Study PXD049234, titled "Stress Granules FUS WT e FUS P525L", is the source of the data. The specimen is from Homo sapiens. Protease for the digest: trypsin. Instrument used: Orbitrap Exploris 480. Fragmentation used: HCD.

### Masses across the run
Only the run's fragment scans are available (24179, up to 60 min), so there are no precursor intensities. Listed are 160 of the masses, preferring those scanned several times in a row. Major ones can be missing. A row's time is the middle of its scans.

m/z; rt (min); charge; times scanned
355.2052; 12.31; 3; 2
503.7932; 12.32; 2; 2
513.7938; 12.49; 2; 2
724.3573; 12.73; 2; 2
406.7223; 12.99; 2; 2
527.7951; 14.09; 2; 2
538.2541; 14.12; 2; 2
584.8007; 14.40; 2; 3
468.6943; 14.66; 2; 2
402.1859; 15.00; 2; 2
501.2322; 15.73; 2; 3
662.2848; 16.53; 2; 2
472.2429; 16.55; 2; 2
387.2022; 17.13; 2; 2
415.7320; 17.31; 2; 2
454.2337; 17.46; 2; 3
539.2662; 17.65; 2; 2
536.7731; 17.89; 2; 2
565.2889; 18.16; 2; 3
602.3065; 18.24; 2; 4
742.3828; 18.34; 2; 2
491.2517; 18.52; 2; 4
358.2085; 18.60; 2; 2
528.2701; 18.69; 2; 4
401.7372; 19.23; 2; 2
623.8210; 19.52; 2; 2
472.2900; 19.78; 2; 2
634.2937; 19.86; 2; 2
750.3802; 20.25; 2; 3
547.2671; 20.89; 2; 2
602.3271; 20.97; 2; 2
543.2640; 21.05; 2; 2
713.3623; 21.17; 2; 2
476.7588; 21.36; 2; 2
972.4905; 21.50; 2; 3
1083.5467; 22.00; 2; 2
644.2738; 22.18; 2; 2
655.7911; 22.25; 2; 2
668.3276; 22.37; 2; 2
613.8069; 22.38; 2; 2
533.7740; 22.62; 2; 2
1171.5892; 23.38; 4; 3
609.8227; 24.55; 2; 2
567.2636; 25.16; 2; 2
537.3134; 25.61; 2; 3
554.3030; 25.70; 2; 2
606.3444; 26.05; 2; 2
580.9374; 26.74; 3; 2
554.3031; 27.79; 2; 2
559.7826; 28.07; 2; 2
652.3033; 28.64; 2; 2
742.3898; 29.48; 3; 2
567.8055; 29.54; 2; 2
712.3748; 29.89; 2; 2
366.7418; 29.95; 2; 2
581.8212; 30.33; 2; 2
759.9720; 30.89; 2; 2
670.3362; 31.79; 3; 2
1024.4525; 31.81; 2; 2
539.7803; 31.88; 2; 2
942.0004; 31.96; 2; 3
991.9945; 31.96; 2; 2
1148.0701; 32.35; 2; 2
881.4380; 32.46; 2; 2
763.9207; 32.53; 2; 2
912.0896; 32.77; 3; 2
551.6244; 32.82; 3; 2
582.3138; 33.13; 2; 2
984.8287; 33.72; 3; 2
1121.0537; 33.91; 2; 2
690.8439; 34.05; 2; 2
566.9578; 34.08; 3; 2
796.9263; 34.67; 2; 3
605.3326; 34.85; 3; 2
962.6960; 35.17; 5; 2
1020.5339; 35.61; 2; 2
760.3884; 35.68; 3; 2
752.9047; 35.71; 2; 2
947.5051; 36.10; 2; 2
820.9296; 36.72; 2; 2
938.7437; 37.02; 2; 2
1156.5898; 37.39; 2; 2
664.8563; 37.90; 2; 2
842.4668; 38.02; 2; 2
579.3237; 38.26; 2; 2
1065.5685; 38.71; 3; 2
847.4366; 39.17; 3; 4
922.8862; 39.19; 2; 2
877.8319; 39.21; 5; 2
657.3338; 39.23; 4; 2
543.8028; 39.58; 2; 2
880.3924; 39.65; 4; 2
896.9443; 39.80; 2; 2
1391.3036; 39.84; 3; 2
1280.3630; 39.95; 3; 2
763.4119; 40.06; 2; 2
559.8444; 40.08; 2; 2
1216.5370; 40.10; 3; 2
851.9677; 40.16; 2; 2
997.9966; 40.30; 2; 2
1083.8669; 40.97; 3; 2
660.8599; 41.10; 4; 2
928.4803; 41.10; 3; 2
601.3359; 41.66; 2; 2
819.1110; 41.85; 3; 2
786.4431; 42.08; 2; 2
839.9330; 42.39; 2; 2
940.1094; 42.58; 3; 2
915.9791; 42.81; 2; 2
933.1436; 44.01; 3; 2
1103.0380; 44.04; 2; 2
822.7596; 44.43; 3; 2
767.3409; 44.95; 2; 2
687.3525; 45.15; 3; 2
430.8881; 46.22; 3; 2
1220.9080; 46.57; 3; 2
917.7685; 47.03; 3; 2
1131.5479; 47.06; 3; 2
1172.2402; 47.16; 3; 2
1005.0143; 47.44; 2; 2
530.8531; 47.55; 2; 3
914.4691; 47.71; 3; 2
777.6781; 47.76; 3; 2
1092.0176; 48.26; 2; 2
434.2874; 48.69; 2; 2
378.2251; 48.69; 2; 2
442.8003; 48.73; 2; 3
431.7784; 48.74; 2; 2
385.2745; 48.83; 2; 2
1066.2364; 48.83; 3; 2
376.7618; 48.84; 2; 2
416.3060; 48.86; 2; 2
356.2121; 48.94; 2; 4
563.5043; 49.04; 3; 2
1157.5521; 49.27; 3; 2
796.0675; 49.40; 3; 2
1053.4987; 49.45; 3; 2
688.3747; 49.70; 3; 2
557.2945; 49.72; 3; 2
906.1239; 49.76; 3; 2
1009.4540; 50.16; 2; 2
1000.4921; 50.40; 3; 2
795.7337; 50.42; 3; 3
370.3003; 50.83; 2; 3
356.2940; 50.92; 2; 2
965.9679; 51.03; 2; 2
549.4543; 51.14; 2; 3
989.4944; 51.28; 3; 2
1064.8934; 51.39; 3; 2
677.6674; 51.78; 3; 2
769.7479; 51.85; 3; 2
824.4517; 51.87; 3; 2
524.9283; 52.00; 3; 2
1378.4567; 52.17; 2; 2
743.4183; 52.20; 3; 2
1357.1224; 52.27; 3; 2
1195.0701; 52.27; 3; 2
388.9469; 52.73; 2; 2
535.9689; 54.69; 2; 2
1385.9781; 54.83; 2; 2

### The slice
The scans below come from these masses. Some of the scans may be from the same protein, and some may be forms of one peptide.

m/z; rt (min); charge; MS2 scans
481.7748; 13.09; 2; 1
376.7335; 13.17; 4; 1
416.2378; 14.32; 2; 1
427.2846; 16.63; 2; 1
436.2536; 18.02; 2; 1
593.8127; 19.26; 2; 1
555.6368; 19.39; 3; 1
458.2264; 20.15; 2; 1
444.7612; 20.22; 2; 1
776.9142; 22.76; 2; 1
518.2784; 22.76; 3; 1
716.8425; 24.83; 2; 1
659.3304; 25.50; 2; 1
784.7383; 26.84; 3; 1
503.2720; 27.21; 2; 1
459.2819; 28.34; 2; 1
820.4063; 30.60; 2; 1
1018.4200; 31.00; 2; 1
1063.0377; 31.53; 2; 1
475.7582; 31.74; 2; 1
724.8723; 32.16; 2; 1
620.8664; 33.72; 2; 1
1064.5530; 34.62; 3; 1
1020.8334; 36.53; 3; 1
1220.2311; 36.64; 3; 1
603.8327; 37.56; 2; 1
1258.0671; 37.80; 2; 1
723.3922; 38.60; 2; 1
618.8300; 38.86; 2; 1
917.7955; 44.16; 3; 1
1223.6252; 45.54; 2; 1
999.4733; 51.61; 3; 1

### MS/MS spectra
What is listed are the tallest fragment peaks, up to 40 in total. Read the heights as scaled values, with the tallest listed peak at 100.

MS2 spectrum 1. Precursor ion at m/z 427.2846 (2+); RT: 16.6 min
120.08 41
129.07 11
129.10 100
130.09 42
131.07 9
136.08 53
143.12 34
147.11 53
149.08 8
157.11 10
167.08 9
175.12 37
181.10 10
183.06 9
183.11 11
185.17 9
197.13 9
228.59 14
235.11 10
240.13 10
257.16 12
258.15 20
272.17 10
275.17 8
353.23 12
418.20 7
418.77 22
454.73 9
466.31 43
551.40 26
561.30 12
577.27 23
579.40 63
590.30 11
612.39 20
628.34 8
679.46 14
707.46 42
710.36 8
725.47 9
Proposed peptide: RPVLLQK 95%
Source protein: 3'-5' exoribonuclease HELZ2 (HELZ2, Q9BYK8)
Fragment annotation:
ion	m/z
y(1)-H2O	129.10
y(1)-NH3	130.09
y(1)	147.11
y(2)-H2O	257.16
y(2)-NH3	258.15
y(2)	275.17
b(3)	353.23
precursor-NH3^2+	418.77
b(4)	466.31
a(5)	551.40
b(5)	579.40
a(6)	679.46
b(6)	707.46

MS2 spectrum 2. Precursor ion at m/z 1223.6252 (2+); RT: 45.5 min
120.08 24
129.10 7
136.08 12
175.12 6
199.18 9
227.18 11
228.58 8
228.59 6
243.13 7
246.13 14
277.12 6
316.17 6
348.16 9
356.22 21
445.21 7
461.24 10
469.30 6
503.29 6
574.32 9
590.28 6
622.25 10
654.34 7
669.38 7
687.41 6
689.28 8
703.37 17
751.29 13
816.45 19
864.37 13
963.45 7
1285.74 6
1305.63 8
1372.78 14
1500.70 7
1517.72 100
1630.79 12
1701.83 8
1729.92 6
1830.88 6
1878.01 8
Proposed peptide: LLELFEAIPDTLQVLEC(+57.02)GEEK 99%
Source protein: Meiosis regulator and mRNA stability factor 1 (MARF1, Q9Y4F3)
Fragment annotation:
ion	m/z
Imm-F	120.08
y(1)-H2O	129.10
a(2)	199.18
b(2)	227.18
internal LE	243.13
internal FE	277.12
internal FEA	348.16
b(3)	356.22
internal LFEA	461.24
b(4)	469.30
internal LELF	503.29
y(5)	622.25
internal PDTLQV	654.34
y(6)	751.29
b(7)	816.45
y(7)	864.37
y(8)	963.45
y(11)	1305.63
y(13)-NH3	1500.70
y(13)	1517.72
y(14)	1630.79
y(15)	1701.83
y(16)	1830.88

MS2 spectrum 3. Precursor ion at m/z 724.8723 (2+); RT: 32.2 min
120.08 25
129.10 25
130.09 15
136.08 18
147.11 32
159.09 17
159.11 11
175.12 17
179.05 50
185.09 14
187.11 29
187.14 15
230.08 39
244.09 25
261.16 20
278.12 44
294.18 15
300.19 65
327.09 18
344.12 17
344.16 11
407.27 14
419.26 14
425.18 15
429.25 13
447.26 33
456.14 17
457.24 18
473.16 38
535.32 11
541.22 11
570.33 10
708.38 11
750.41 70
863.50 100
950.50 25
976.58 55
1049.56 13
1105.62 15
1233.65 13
Proposed peptide: DNNEILSQQLFK 99%
Source protein: Ankyrin repeat domain-containing protein 26 (ANKRD26, Q9UPS8)
Fragment annotation:
ion	m/z
Imm-F	120.08
y(1)-H2O	129.10
y(1)-NH3	130.09
y(1)	147.11
b(2)	230.08
internal NE	244.09
internal LF	261.16
y(2)	294.18
b(3)-NH3	327.09
b(3)	344.12
internal SQQ	344.16
y(3)	407.27
b(4)-NH3	456.14
internal LSQQ	457.24
b(4)	473.16
y(4)	535.32
y(6)	750.41
y(7)	863.50
y(8)	976.58
y(9)	1105.62

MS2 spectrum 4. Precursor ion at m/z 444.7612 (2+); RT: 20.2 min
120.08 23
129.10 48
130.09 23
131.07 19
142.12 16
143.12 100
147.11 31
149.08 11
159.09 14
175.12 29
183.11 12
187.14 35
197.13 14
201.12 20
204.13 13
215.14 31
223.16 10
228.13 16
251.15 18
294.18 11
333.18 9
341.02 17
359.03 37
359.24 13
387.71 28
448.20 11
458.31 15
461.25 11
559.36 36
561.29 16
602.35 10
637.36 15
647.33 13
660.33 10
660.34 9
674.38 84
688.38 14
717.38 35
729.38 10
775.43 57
Proposed peptide: LTDTVAIR 99%
Source protein: Meiosis regulator and mRNA stability factor 1 (MARF1, Q9Y4F3)
Fragment annotation:
ion	m/z
y(1)	175.12
a(2)	187.14
b(2)-H2O	197.13
b(2)	215.14
y(3)	359.24
y(4)	458.31
y(5)	559.36
y(6)	674.38
y(7)	775.43

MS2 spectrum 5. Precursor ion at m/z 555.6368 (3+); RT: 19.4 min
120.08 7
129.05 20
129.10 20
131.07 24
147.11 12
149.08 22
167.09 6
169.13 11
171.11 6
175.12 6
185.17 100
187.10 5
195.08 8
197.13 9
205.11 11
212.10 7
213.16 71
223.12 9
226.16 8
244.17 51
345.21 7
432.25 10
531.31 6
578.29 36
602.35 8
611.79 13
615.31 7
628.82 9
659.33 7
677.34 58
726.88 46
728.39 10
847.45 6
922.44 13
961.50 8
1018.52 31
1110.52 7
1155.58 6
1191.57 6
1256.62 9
Proposed peptide: LVVPTHGNSSAAVSTPK 99%
Source protein: Meiosis regulator and mRNA stability factor 1 (MARF1, Q9Y4F3)
Fragment annotation:
ion	m/z
y(1)-H2O	129.10
y(1)	147.11
internal VP-CO	169.13
internal AV	171.11
a(2)	185.17
internal VP	197.13
b(2)	213.16
y(2)-H2O	226.16
y(2)	244.17
y(3)	345.21
y(4)	432.25
y(5)	531.31
y(12)^2+	578.29
y(6)	602.35
y(13)^2+	628.82
y(14)^2+	677.34
y(15)^2+	726.88
y(9)	847.45
y(10)	961.50
y(11)	1018.52
y(12)	1155.58
y(13)	1256.62

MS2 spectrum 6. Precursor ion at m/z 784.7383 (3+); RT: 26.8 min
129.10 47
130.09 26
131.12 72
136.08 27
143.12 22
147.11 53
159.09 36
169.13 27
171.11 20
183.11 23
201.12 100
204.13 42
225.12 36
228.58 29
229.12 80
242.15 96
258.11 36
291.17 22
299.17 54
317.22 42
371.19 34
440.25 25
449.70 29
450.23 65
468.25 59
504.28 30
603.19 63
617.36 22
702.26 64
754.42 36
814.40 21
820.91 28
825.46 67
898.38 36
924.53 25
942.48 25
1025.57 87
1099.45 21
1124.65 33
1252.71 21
Proposed peptide: EVIQELNNC(+57.02)QVTVAHINATAK 99%
Source protein: Meiosis regulator and mRNA stability factor 1 (MARF1, Q9Y4F3)
Fragment annotation:
ion	m/z
y(1)-H2O	129.10
y(1)-NH3	130.09
y(1)	147.11
a(2)	201.12
b(2)	229.12
internal INA	299.17
internal IQE	371.19
y(5)	504.28
y(6)	617.36
y(7)	754.42
y(15)^2+	820.91
y(8)	825.46
y(9)	924.53
y(10)	1025.57
y(11)	1124.65
y(12)	1252.71

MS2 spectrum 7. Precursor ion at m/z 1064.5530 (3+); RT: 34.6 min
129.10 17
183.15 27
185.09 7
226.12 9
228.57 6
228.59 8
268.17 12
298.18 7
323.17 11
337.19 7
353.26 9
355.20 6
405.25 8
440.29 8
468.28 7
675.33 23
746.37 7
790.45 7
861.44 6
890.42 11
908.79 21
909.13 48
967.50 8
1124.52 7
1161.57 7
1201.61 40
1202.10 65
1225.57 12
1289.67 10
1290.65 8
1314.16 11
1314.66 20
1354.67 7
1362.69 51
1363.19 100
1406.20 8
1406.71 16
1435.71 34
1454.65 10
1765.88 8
Proposed peptide: LGPISPPQPPSVSAWNKPLTSFGSAPSSEGAK 90%
Source protein: Protein PRRC2C (PRRC2C, Q9Y520)
Fragment annotation:
ion	m/z
y(1)-H2O	129.10
b(3)	268.17
internal PIS	298.18
internal PPQ	323.17
internal GPIS	355.20
a(5)	440.29
b(5)	468.28
y(7)	675.33
y(8)	746.37
b(8)	790.45
y(10)	890.42
y(12)	1124.52
y(24)^2+	1201.61
y(24)^2+ M+1	1202.10
y(13)	1225.57
y(26)^2+	1314.16
y(26)^2+ M+1	1314.66
y(27)^2+	1362.69
y(27)^2+ M+1	1363.19
y(28)^2+	1406.20
y(28)^2+ M+1	1406.71
y(15)	1435.71

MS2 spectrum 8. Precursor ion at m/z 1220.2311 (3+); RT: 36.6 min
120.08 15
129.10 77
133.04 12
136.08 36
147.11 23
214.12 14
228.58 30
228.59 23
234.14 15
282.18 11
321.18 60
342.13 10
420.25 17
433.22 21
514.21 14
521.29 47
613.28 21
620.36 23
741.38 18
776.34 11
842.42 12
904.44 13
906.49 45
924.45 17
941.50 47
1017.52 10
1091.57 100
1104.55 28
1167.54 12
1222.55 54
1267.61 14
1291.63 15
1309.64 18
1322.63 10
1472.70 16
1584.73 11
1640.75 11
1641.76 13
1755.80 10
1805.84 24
Proposed peptide: VTVPSC(+57.02)SASSC(+57.02)SSVTASAAPGTASLVPDYWIDGSNR picked at isotope +1 60%; alternatively none of these 40%
Source protein: Calcium/calmodulin-dependent protein kinase type IV (CAMK4, Q16566), if the peptide is right
Fragment annotation:
ion	m/z
Imm-C(cam)	133.04
Imm-Y	136.08
b(3)-H2O	282.18
y(4)	433.22
y(17)^2+	924.45
y(10)	1222.55

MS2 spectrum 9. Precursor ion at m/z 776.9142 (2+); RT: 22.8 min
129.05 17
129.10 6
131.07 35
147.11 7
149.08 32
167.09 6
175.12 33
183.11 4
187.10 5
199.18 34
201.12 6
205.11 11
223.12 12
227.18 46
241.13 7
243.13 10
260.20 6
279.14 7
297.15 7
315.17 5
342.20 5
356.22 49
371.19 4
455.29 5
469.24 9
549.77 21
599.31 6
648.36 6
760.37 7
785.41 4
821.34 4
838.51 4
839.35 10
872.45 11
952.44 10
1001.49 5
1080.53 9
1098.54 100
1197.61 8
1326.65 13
Proposed peptide: ILEVPESHTASELK 99%
Source protein: Meiosis regulator and mRNA stability factor 1 (MARF1, Q9Y4F3)
Fragment annotation:
ion	m/z
y(1)-H2O	129.10
y(1)	147.11
a(2)	199.18
b(2)	227.18
internal LE	243.13
y(2)	260.20
internal LEV	342.20
b(3)	356.22
b(4)	455.29
y(10)^2+	549.77
y(11)^2+	599.31
y(6)	648.36
y(7)	785.41
y(8)	872.45
y(9)	1001.49
y(10)-H2O	1080.53
y(10)	1098.54
y(11)	1197.61
y(12)	1326.65

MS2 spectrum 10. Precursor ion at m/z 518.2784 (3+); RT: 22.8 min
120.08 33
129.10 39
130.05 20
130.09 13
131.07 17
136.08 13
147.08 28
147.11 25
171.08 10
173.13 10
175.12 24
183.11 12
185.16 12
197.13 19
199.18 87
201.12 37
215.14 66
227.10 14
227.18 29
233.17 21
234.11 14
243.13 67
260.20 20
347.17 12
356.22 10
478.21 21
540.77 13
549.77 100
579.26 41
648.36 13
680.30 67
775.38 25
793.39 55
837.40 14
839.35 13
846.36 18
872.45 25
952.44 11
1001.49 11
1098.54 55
The same neutral mass as scan 9, at another charge and at about the same time. Shared peaks include scan 9's b(3), y(1), y(2), y(6), y(8), y(9), y(10) and y(10)^2+.
Proposed peptide: ILEVPESHTASELK 99%
Source protein: Meiosis regulator and mRNA stability factor 1 (MARF1, Q9Y4F3)
Fragment annotation:
ion	m/z
y(1)-H2O	129.10
y(1)-NH3	130.09
y(1)	147.11
a(2)	199.18
b(2)	227.18
y(2)	260.20
b(3)	356.22
y(10)-H2O^2+	540.77
y(10)^2+	549.77
y(6)	648.36
y(8)	872.45
y(9)	1001.49
y(10)	1098.54
Probably mixed in: ELLTTMGDR (2+), giving y(1) 175.12, b(2) 243.13, y(3) 347.17, y(4) 478.21, y(5) 579.26, y(6) 680.30, y(7) 793.39

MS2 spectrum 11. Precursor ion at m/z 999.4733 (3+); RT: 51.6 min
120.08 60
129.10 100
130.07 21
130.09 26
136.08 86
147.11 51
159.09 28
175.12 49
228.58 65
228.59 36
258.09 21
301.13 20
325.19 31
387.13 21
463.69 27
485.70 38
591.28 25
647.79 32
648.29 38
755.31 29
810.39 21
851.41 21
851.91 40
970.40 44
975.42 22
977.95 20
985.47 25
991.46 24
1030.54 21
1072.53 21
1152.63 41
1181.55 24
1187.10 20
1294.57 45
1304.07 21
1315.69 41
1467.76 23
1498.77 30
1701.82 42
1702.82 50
Proposed peptide: HYESTHNTPLNPC(+57.02)EYGFMTLTELLK picked at isotope +1 90%
Source protein: Meiosis regulator and mRNA stability factor 1 (MARF1, Q9Y4F3)
Fragment annotation:
ion	m/z
Imm-F	120.08
y(1)-H2O	129.10
y(1)-NH3	130.09
Imm-Y	136.08
y(1)	147.11
internal PC(+57.02)	258.09
b(2)	301.13
internal PLN	325.19
internal PC(+57.02)E	387.13
b(8)^2+	485.70
b(11)^2+	647.79
b(11)^2+ M+1	648.29
b(6)	755.31
y(14)^2+	851.41
y(14)^2+ M+1	851.91
b(8)	970.40
y(10)	1152.63
b(11)	1294.57
y(11)	1315.69
y(14)	1701.82
y(14) M+1	1702.82

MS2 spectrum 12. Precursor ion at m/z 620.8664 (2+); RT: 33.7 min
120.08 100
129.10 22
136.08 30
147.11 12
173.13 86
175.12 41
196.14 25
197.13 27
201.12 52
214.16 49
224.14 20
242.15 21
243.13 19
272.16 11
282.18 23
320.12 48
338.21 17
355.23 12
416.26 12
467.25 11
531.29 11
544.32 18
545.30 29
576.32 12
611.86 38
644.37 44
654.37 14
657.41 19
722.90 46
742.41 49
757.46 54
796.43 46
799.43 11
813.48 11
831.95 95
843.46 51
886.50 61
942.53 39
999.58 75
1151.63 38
Proposed peptide: QLLELVELQR 99%
Source protein: 3'-5' exoribonuclease HELZ2 (HELZ2, Q9BYK8)
Fragment annotation:
ion	m/z
y(1)	175.12
a(2)	214.16
b(2)-H2O	224.14
b(2)	242.15
b(3)-NH3	338.21
b(3)	355.23
y(3)	416.26
b(4)-NH3	467.25
y(4)	545.30
precursor-H2O^2+	611.86
y(5)	644.37
y(6)	757.46
y(7)	886.50
y(8)	999.58
Probably mixed in: SLAFHRPPYHLLQQR (3+), giving b(2) 201.12, b(3) 272.16, y(4) 544.32, y(5) 657.41, y(9) 1151.63

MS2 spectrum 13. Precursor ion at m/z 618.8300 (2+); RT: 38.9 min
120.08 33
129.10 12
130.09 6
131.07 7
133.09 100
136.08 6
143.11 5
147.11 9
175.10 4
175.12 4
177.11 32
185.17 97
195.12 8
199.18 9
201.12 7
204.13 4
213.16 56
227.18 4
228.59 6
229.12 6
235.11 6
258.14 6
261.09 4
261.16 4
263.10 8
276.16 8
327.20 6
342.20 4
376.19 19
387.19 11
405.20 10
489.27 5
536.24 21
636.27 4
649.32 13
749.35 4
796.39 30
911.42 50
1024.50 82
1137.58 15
Proposed peptide: VLLDFLMEEK 99%
Source protein: Gamma-tubulin complex component 2 (TUBGCP2, Q9BSJ2)
Fragment annotation:
ion	m/z
Imm-F	120.08
y(1)-H2O	129.10
y(1)-NH3	130.09
y(1)	147.11
a(2)	185.17
internal LL-CO	199.18
internal LD-CO	201.12
b(2)	213.16
internal LL	227.18
internal LD	229.12
internal DF-CO	235.11
y(2)-H2O	258.14
internal ME	261.09
internal FL	261.16
internal DF	263.10
y(2)	276.16
internal LLD	342.20
internal LDF	376.19
y(3)-H2O	387.19
y(3)	405.20
internal LLDF	489.27
y(4)	536.24
y(5)	649.32
y(6)	796.39
y(7)	911.42
y(8)	1024.50
y(9)	1137.58

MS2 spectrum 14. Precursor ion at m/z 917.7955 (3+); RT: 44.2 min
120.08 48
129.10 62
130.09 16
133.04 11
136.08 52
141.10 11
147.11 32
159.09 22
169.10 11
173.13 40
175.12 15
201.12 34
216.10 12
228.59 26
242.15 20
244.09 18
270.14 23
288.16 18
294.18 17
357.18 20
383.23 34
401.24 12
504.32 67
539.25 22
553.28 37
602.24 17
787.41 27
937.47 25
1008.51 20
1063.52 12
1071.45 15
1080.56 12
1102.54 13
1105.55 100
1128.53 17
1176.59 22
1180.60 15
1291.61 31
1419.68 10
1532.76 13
Proposed peptide: SLSLLSAETMSVLQDAPAC(+57.02)C(+57.02)LPLFK 99%
Source protein: Meiosis regulator and mRNA stability factor 1 (MARF1, Q9Y4F3)
Fragment annotation:
ion	m/z
Imm-F	120.08
y(1)-H2O	129.10
y(1)-NH3	130.09
Imm-C(cam)	133.04
internal AP-CO	141.10
y(1)	147.11
internal AP	169.10
a(2)	173.13
b(2)	201.12
internal QD-CO	216.10
internal LQ	242.15
internal QD	244.09
b(3)-H2O	270.14
b(3)	288.16
y(2)	294.18
internal LQD	357.18
b(4)-H2O	383.23
b(4)	401.24
y(4)	504.32
y(9)^2+	553.28
internal PAC(+57.02)C(+57.02)L	602.24
y(7)	937.47
y(8)	1008.51
b(11)-H2O	1102.54
y(9)	1105.55
y(10)	1176.59
y(11)	1291.61
y(12)	1419.68
y(13)	1532.76

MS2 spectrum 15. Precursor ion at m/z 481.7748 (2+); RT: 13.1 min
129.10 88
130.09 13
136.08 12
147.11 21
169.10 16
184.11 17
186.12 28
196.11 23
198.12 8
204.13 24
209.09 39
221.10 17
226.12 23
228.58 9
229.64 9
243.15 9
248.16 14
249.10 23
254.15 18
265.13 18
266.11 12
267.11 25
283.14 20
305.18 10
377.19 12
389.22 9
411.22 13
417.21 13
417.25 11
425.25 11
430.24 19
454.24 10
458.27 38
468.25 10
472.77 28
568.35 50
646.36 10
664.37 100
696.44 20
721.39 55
Proposed peptide: EHKPGPIGK 99%
Source protein: Protein PRRC2C (PRRC2C, Q9Y520)
Fragment annotation:
ion	m/z
y(1)-H2O	129.10
y(1)-NH3	130.09
y(1)	147.11
y(2)-H2O	186.12
y(2)	204.13
b(2)-H2O	249.10
b(2)	267.11
b(3)-H2O	377.19
y(8)^2+	417.25
precursor-H2O^2+	472.77
y(6)	568.35
y(7)	696.44

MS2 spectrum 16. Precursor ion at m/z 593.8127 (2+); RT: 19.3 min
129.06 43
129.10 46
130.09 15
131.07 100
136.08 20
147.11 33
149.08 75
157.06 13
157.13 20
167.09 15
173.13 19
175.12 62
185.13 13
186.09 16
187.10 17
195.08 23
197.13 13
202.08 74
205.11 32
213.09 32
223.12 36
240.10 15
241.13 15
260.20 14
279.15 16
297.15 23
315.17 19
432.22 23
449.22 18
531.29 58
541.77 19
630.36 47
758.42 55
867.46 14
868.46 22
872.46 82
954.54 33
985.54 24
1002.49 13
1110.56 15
Proposed peptide: SNLNQVVQER 99%
Source protein: Ankyrin repeat domain-containing protein 26 (ANKRD26, Q9UPS8)
Fragment annotation:
ion	m/z
y(1)	175.12
b(2)	202.08
b(3)-H2O	297.15
b(3)	315.17
y(3)	432.22
y(4)	531.29
y(5)	630.36
y(6)	758.42
y(7)	872.46
y(8)	985.54

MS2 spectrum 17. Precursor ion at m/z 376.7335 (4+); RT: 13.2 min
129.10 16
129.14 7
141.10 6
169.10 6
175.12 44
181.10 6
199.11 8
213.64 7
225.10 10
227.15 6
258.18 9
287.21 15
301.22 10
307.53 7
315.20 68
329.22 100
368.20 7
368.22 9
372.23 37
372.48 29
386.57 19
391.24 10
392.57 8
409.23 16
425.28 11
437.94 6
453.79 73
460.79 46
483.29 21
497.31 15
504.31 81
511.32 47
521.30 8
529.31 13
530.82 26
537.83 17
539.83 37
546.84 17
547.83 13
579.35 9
Proposed peptide: unassigned

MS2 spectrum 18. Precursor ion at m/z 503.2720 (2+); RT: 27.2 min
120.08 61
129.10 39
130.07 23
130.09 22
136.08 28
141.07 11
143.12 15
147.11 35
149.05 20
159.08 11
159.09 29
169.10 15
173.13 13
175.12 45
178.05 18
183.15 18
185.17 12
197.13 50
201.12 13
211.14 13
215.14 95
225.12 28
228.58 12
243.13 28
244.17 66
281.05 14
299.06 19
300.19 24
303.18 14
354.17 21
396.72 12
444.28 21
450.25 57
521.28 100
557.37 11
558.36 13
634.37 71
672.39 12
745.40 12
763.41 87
Proposed peptide: ELELAFQR 99%
Source protein: Ankyrin repeat domain-containing protein 26 (ANKRD26, Q9UPS8)
Fragment annotation:
ion	m/z
Imm-F	120.08
y(1)	175.12
a(2)	215.14
b(2)-H2O	225.12
b(2)	243.13
y(2)	303.18
b(3)-H2O	354.17
y(3)	450.25
y(4)	521.28
y(5)	634.37
y(6)-H2O	745.40
y(6)	763.41

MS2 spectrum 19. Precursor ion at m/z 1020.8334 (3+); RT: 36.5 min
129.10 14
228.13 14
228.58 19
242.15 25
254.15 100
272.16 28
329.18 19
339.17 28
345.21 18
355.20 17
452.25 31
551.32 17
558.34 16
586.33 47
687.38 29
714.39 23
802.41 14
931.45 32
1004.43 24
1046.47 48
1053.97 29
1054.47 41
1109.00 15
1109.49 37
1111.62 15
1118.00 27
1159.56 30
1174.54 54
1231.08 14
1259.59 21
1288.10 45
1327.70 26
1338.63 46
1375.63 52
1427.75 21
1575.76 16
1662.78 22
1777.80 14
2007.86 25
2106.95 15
Proposed peptide: ASLLTGGLLQVDDDSSLSEIDEDEGRPTK 99%
Source protein: Ankyrin repeat domain-containing protein 26 (ANKRD26, Q9UPS8)
Fragment annotation:
ion	m/z
y(1)-H2O	129.10
internal QV	228.13
internal LQ	242.15
b(3)-H2O	254.15
b(3)	272.16
internal LTGG	329.18
y(3)	345.21
y(5)	558.34
y(6)	687.38
y(7)	802.41
y(8)	931.45
y(18)^2+	1004.43
y(9)	1046.47
y(19)^2+	1053.97
y(19)^2+ M+1	1054.47
y(20)-H2O^2+	1109.00
y(20)-NH3^2+	1109.49
y(20)^2+	1118.00
y(10)	1159.56
y(21)^2+	1174.54
y(22)^2+	1231.08
y(23)^2+	1259.59
y(24)^2+	1288.10
y(25)^2+	1338.63
y(12)	1375.63
y(14)	1575.76
y(15)	1662.78
y(16)	1777.80
y(18)	2007.86
y(19)	2106.95

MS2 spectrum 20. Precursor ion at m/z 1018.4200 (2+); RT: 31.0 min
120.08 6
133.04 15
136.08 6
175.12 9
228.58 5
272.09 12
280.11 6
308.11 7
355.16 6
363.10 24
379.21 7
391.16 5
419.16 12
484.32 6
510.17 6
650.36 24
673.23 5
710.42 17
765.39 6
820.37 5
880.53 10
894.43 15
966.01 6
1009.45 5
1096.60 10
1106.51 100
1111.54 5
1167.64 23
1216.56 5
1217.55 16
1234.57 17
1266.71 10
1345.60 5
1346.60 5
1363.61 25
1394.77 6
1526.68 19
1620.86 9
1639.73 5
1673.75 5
Proposed peptide: SDC(+57.02)FYEQPDEDGTLGFR 99%
Source protein: 3'-5' exoribonuclease HELZ2 (HELZ2, Q9BYK8)
Fragment annotation:
ion	m/z
Imm-F	120.08
Imm-C(cam)	133.04
Imm-Y	136.08
y(1)	175.12
internal C(+57.02)F-CO	280.11
internal C(+57.02)F	308.11
internal EQP	355.16
b(3)	363.10
y(3)	379.21
b(4)	510.17
y(6)	650.36
b(5)	673.23
y(7)	765.39
y(8)	894.43
y(9)	1009.45
y(10)	1106.51
y(11)-H2O	1216.56
y(11)-NH3	1217.55
y(11)	1234.57
y(12)-H2O	1345.60
y(12)-NH3	1346.60
y(12)	1363.61
y(13)	1526.68
y(14)	1673.75

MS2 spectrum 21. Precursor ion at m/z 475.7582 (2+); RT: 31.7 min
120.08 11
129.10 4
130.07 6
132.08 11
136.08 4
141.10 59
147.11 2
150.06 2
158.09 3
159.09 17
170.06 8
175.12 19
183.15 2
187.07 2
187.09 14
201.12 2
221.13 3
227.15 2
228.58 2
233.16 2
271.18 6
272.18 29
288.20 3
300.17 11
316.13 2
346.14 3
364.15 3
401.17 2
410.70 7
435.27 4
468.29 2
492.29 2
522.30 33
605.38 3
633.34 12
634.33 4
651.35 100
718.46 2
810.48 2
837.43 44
Proposed peptide: LWESFIR 99%
Source protein: 3'-5' exoribonuclease HELZ2 (HELZ2, Q9BYK8)
Fragment annotation:
ion	m/z
Imm-F	120.08
y(1)-NH3	158.09
Imm-W	159.09
y(1)	175.12
y(2)-NH3	271.18
a(2)	272.18
y(2)	288.20
b(2)	300.17
internal WE	316.13
internal ESF-H2O	346.14
internal ESF	364.15
y(6)-NH3^2+	410.70
y(3)	435.27
y(4)	522.30
y(5)-H2O	633.34
y(5)	651.35
y(6)	837.43

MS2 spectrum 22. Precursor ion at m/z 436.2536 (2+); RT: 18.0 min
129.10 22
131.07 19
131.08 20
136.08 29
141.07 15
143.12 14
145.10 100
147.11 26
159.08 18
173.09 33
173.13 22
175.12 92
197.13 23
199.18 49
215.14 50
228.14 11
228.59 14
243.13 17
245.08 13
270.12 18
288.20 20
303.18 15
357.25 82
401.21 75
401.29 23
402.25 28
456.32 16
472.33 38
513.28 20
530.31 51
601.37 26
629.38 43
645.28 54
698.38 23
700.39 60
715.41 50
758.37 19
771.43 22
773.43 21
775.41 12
Proposed peptide: ELVQVQR 98%
Source protein: 3'-5' exoribonuclease HELZ2 (HELZ2, Q9BYK8)
Fragment annotation:
ion	m/z
y(1)	175.12
a(2)	215.14
b(2)	243.13
y(2)	303.18
y(3)	402.25
y(4)-NH3	513.28
y(4)	530.31
y(5)	629.38

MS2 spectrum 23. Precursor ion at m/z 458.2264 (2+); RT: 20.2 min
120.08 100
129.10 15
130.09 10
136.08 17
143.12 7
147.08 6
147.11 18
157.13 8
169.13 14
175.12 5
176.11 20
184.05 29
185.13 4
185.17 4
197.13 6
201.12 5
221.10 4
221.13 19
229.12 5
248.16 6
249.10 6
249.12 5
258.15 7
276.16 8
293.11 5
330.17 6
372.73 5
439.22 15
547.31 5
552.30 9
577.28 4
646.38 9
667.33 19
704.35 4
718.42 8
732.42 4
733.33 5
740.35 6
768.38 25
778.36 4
Proposed peptide: FTDIYEK 99%
Source protein: Meiosis regulator and mRNA stability factor 1 (MARF1, Q9Y4F3)
Fragment annotation:
ion	m/z
Imm-F	120.08
y(1)-H2O	129.10
y(1)-NH3	130.09
Imm-Y	136.08
y(1)	147.11
internal DI-CO	201.12
a(2)	221.13
internal DI	229.12
b(2)	249.12
y(2)-H2O	258.15
y(2)	276.16
internal YE	293.11
internal TDI	330.17
y(3)	439.22
y(4)	552.30
y(5)	667.33
y(6)	768.38

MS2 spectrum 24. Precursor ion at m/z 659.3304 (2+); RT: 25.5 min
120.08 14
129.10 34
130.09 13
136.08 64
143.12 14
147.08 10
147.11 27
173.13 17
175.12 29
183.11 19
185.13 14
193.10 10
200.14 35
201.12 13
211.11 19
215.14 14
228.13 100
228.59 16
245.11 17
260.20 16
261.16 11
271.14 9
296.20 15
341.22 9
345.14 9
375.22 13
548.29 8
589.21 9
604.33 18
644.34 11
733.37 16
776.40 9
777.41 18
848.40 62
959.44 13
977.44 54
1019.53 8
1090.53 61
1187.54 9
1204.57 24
Proposed peptide: INLEDETQDLK 99%
Source protein: Ankyrin repeat domain-containing protein 26 (ANKRD26, Q9UPS8)
Fragment annotation:
ion	m/z
y(1)-H2O	129.10
y(1)-NH3	130.09
y(1)	147.11
a(2)	200.14
b(2)-NH3	211.11
b(2)	228.13
y(2)	260.20
b(3)	341.22
internal TQD	345.14
y(3)	375.22
y(5)	604.33
y(6)	733.37
y(7)	848.40
y(8)-H2O	959.44
y(8)	977.44
y(9)	1090.53
y(10)-NH3	1187.54
y(10)	1204.57

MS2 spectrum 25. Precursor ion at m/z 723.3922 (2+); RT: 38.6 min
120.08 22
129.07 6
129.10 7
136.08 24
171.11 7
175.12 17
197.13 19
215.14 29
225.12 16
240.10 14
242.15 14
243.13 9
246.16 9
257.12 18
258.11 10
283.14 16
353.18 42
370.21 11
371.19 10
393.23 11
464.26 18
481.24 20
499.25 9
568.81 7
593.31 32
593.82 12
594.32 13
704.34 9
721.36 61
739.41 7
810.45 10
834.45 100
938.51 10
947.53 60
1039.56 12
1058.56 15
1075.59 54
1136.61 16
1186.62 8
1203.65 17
Proposed peptide: ELQQLLQEAFAR 99%
Source protein: Meiosis regulator and mRNA stability factor 1 (MARF1, Q9Y4F3)
Fragment annotation:
ion	m/z
Imm-F	120.08
y(1)	175.12
a(2)	215.14
b(2)-H2O	225.12
internal QE-H2O	240.10
internal LQ	242.15
b(2)	243.13
y(2)	246.16
internal QQ	257.12
internal QE	258.11
b(3)-H2O	353.18
internal LQQ	370.21
b(3)	371.19
y(3)	393.23
y(4)	464.26
b(4)-H2O	481.24
b(4)	499.25
y(5)	593.31
b(5)-H2O	594.32
y(6)-NH3	704.34
y(6)	721.36
y(7)	834.45
y(8)	947.53
y(9)-NH3	1058.56
y(9)	1075.59
y(10)-NH3	1186.62
y(10)	1203.65

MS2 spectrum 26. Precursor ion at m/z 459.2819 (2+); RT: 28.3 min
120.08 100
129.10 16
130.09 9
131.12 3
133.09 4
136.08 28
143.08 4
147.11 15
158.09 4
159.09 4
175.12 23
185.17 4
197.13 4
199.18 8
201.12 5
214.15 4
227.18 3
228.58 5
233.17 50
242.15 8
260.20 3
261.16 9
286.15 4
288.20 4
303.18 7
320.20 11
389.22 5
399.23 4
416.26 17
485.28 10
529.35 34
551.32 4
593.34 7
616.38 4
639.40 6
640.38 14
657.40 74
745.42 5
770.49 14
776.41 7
Proposed peptide: FLQILQR 99%
Source protein: HAUS augmin-like complex subunit 6 (HAUS6, Q7Z4H7)
Fragment annotation:
ion	m/z
Imm-F	120.08
y(1)-NH3	158.09
y(1)	175.12
internal IL-CO	199.18
internal LQ-CO	214.15
internal IL	227.18
a(2)	233.17
internal LQ	242.15
b(2)	261.16
y(2)-NH3	286.15
y(2)	303.18
b(3)	389.22
y(3)-NH3	399.23
y(3)	416.26
y(4)	529.35
y(5)-NH3	640.38
y(5)	657.40
y(6)	770.49

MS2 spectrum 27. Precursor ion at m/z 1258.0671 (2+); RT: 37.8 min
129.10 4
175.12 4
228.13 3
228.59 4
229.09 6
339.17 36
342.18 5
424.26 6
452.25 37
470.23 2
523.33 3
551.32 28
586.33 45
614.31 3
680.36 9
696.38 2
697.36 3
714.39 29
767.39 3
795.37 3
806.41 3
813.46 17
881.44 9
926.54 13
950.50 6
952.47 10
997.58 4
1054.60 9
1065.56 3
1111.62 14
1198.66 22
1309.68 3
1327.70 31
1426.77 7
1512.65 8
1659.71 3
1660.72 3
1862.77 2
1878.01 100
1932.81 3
Proposed peptide: NNLAGIASDFPSMC(+57.02)LESNLSSC(+57.02)K 90%
Source protein: Meiosis regulator and mRNA stability factor 1 (MARF1, Q9Y4F3)
Fragment annotation:
ion	m/z
y(1)-H2O	129.10
b(2)	229.09
b(3)	342.18
b(5)	470.23
y(7)	795.37
y(13)	1512.65
y(14)	1659.71
y(14) M+1	1660.72
y(17)	1932.81

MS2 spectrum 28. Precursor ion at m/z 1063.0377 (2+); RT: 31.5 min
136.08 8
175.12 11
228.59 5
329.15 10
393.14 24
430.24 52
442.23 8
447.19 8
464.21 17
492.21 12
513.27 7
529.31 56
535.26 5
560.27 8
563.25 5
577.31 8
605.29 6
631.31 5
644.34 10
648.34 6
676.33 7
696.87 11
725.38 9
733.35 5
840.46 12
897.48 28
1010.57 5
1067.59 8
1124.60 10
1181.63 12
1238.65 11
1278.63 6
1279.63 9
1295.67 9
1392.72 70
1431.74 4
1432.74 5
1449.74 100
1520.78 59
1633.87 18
Proposed peptide: YGGDVLAGPGGGGGLGPVDVPSAR 99%
Source protein: Proton-coupled zinc antiporter SLC30A5 (SLC30A5, Q8TAD4)
Fragment annotation:
ion	m/z
Imm-Y	136.08
y(1)	175.12
internal GGDV	329.15
b(4)	393.14
y(4)	430.24
a(5)	464.21
b(5)	492.21
y(5)	529.31
b(6)	605.29
y(6)	644.34
y(15)^2+	648.34
b(7)	676.33
y(16)^2+	696.87
y(17)^2+	725.38
b(8)	733.35
y(8)	840.46
y(9)	897.48
y(10)	1010.57
y(11)	1067.59
y(12)	1124.60
y(13)	1181.63
y(14)	1238.65
y(15)	1295.67
y(16)	1392.72
y(17)-H2O	1431.74
y(17)-H2O M+1	1432.74
y(17)	1449.74
y(18)	1520.78
y(19)	1633.87

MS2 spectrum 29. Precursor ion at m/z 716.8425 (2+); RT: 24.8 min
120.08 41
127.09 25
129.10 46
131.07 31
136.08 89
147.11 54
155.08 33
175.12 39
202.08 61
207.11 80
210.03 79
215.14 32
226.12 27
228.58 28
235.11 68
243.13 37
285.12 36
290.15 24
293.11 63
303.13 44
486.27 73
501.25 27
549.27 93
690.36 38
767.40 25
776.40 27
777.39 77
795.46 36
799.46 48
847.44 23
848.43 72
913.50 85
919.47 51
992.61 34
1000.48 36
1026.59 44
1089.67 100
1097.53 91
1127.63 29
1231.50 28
Proposed peptide: SFTPGSC(+57.02)TLTAYK 80%; alternatively none of these 20%
Source protein: Pre-mRNA-processing-splicing factor 8 (PRPF8, Q6P2Q9), if the peptide is right
Fragment annotation:
ion	m/z
Imm-F	120.08
y(1)-H2O	129.10
Imm-Y	136.08
y(1)	147.11
a(2)	207.11
b(2)	235.11
y(10)^2+	549.27
y(9)	1000.48
y(10)	1097.53

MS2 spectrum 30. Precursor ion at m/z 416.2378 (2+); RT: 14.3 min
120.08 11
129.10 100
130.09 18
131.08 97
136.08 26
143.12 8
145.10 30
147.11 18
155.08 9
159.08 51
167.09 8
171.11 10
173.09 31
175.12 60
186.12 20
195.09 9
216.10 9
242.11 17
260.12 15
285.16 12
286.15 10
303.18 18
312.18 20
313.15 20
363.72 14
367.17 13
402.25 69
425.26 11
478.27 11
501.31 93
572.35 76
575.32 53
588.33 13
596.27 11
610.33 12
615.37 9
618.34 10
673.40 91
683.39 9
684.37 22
Proposed peptide: SATAVVQR 99%
Source protein: Meiosis regulator and mRNA stability factor 1 (MARF1, Q9Y4F3)
Fragment annotation:
ion	m/z
a(2)	131.08
internal AV-CO	143.12
internal AT-CO	145.10
internal AT-H2O	155.08
b(2)	159.08
internal AV	171.11
internal AT	173.09
y(1)	175.12
b(3)-H2O	242.11
b(3)	260.12
y(2)-NH3	286.15
y(2)	303.18
b(4)-H2O	313.15
y(7)-H2O^2+	363.72
y(3)	402.25
y(4)	501.31
y(5)	572.35
y(6)	673.40

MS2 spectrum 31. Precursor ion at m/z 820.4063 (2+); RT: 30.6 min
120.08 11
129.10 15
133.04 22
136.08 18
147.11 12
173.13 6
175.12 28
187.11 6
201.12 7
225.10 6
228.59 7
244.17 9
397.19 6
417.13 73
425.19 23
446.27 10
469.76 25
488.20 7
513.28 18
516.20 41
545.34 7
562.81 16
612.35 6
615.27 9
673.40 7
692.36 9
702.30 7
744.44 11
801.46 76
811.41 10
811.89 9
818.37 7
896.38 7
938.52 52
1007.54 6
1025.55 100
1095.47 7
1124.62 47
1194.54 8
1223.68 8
Proposed peptide: C(+39.99)IC(+57.02)VVSHGAQVSALR 75%; alternatively none of these 25%
Source protein: 3'-5' exoribonuclease HELZ2 (HELZ2, Q9BYK8), if the peptide is right
Fragment annotation:
ion	m/z
Imm-C(cam)	133.04
y(1)	175.12
internal VS	187.11
internal SH	225.10
b(3)	417.13
y(4)	446.27
y(9)^2+	469.76
a(4)	488.20
y(10)^2+	513.28
b(4)	516.20
y(5)	545.34
y(11)^2+	562.81
y(12)^2+	612.35
b(5)	615.27
y(6)	673.40
y(13)^2+	692.36
b(6)	702.30
y(7)	744.44
y(8)	801.46
precursor-H2O^2+	811.41
precursor-NH3^2+	811.89
b(8)	896.38
y(9)	938.52
y(10)-H2O	1007.54
y(10)	1025.55
b(10)	1095.47
y(11)	1124.62
b(11)	1194.54
y(12)	1223.68

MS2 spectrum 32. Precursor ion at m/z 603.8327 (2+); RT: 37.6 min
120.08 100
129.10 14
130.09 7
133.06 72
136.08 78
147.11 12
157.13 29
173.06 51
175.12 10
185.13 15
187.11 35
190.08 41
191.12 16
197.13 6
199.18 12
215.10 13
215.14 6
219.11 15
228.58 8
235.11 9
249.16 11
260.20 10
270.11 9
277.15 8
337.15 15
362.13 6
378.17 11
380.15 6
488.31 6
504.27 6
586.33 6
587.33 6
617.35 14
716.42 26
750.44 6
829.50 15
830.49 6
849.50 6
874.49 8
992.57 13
Proposed peptide: DVYLVIEDLK 99%
Source protein: HAUS augmin-like complex subunit 1 (HAUS1, Q96CS2)
Fragment annotation:
ion	m/z
y(1)-H2O	129.10
y(1)-NH3	130.09
Imm-Y	136.08
y(1)	147.11
a(2)	187.11
b(2)	215.10
y(2)	260.20
b(3)	378.17
y(4)	504.27
y(5)	617.35
y(6)	716.42
y(7)	829.50
y(8)	992.57

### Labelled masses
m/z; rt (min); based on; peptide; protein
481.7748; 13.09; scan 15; EHKPGPIGK; PRRC2C
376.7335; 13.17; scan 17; no label; -
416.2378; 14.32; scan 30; SATAVVQR; MARF1
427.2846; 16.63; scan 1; RPVLLQK; HELZ2
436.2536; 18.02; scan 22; ELVQVQR; HELZ2
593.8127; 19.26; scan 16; SNLNQVVQER; ANKRD26
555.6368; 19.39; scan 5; LVVPTHGNSSAAVSTPK; MARF1
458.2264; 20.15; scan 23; FTDIYEK; MARF1
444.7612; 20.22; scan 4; LTDTVAIR; MARF1
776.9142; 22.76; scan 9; ILEVPESHTASELK; MARF1
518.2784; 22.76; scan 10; ILEVPESHTASELK; MARF1
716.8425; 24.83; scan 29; SFTPGSC(+57.02)TLTAYK (uncertain); PRPF8, if the peptide is right
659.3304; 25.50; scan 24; INLEDETQDLK; ANKRD26
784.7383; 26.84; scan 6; EVIQELNNC(+57.02)QVTVAHINATAK; MARF1
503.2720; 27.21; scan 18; ELELAFQR; ANKRD26
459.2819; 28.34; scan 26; FLQILQR; HAUS6
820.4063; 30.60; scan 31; C(+39.99)IC(+57.02)VVSHGAQVSALR (uncertain); HELZ2, if the peptide is right
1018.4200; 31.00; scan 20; SDC(+57.02)FYEQPDEDGTLGFR; HELZ2
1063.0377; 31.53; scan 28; YGGDVLAGPGGGGGLGPVDVPSAR; SLC30A5
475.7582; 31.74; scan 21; LWESFIR; HELZ2
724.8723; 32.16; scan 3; DNNEILSQQLFK; ANKRD26
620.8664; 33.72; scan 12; QLLELVELQR; HELZ2
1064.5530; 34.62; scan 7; LGPISPPQPPSVSAWNKPLTSFGSAPSSEGAK; PRRC2C
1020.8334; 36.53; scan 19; ASLLTGGLLQVDDDSSLSEIDEDEGRPTK; ANKRD26
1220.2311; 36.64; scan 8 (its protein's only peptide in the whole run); VTVPSC(+57.02)SASSC(+57.02)SSVTASAAPGTASLVPDYWIDGSNR picked at isotope +1 (uncertain); CAMK4, if the peptide is right (rests on one peptide)
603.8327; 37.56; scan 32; DVYLVIEDLK; HAUS1
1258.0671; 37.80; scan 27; NNLAGIASDFPSMC(+57.02)LESNLSSC(+57.02)K; MARF1
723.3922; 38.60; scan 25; ELQQLLQEAFAR; MARF1
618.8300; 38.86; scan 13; VLLDFLMEEK; TUBGCP2
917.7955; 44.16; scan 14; SLSLLSAETMSVLQDAPAC(+57.02)C(+57.02)LPLFK; MARF1
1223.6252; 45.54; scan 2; LLELFEAIPDTLQVLEC(+57.02)GEEK; MARF1
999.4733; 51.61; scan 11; HYESTHNTPLNPC(+57.02)EYGFMTLTELLK picked at isotope +1; MARF1

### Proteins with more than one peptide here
- Scans 1, 12, 20, 21 and 22: 5 peptides of 3'-5' exoribonuclease HELZ2 (HELZ2, Q9BYK8). These scans cover residues 507-513, 1174-1180, 1750-1766, 2077-2086 and 2105-2111 of its 2896 residues. Scan 31 may belong here too.
- Scans 2, 4, 5, 6, 9, 10, 11, 14, 23, 25, 27 and 30: 11 peptides of Meiosis regulator and mRNA stability factor 1 (MARF1, Q9Y4F3). These scans cover residues 167-189, 369-376, 402-422, 674-690, 806-817, 875-906, 920-927, 1306-1326, 1440-1464 and 1585-1598 of its 1742 residues.
- Scans 3, 16, 18, 19 and 24: 5 peptides of Ankyrin repeat domain-containing protein 26 (ANKRD26, Q9UPS8). These scans cover residues 637-665, 849-858, 1029-1036, 1057-1068 and 1250-1260 of its 1710 residues.
- Scans 7 and 15: 2 peptides of Protein PRRC2C (PRRC2C, Q9Y520). These scans cover residues 2009-2040 and 2111-2119 of its 2896 residues.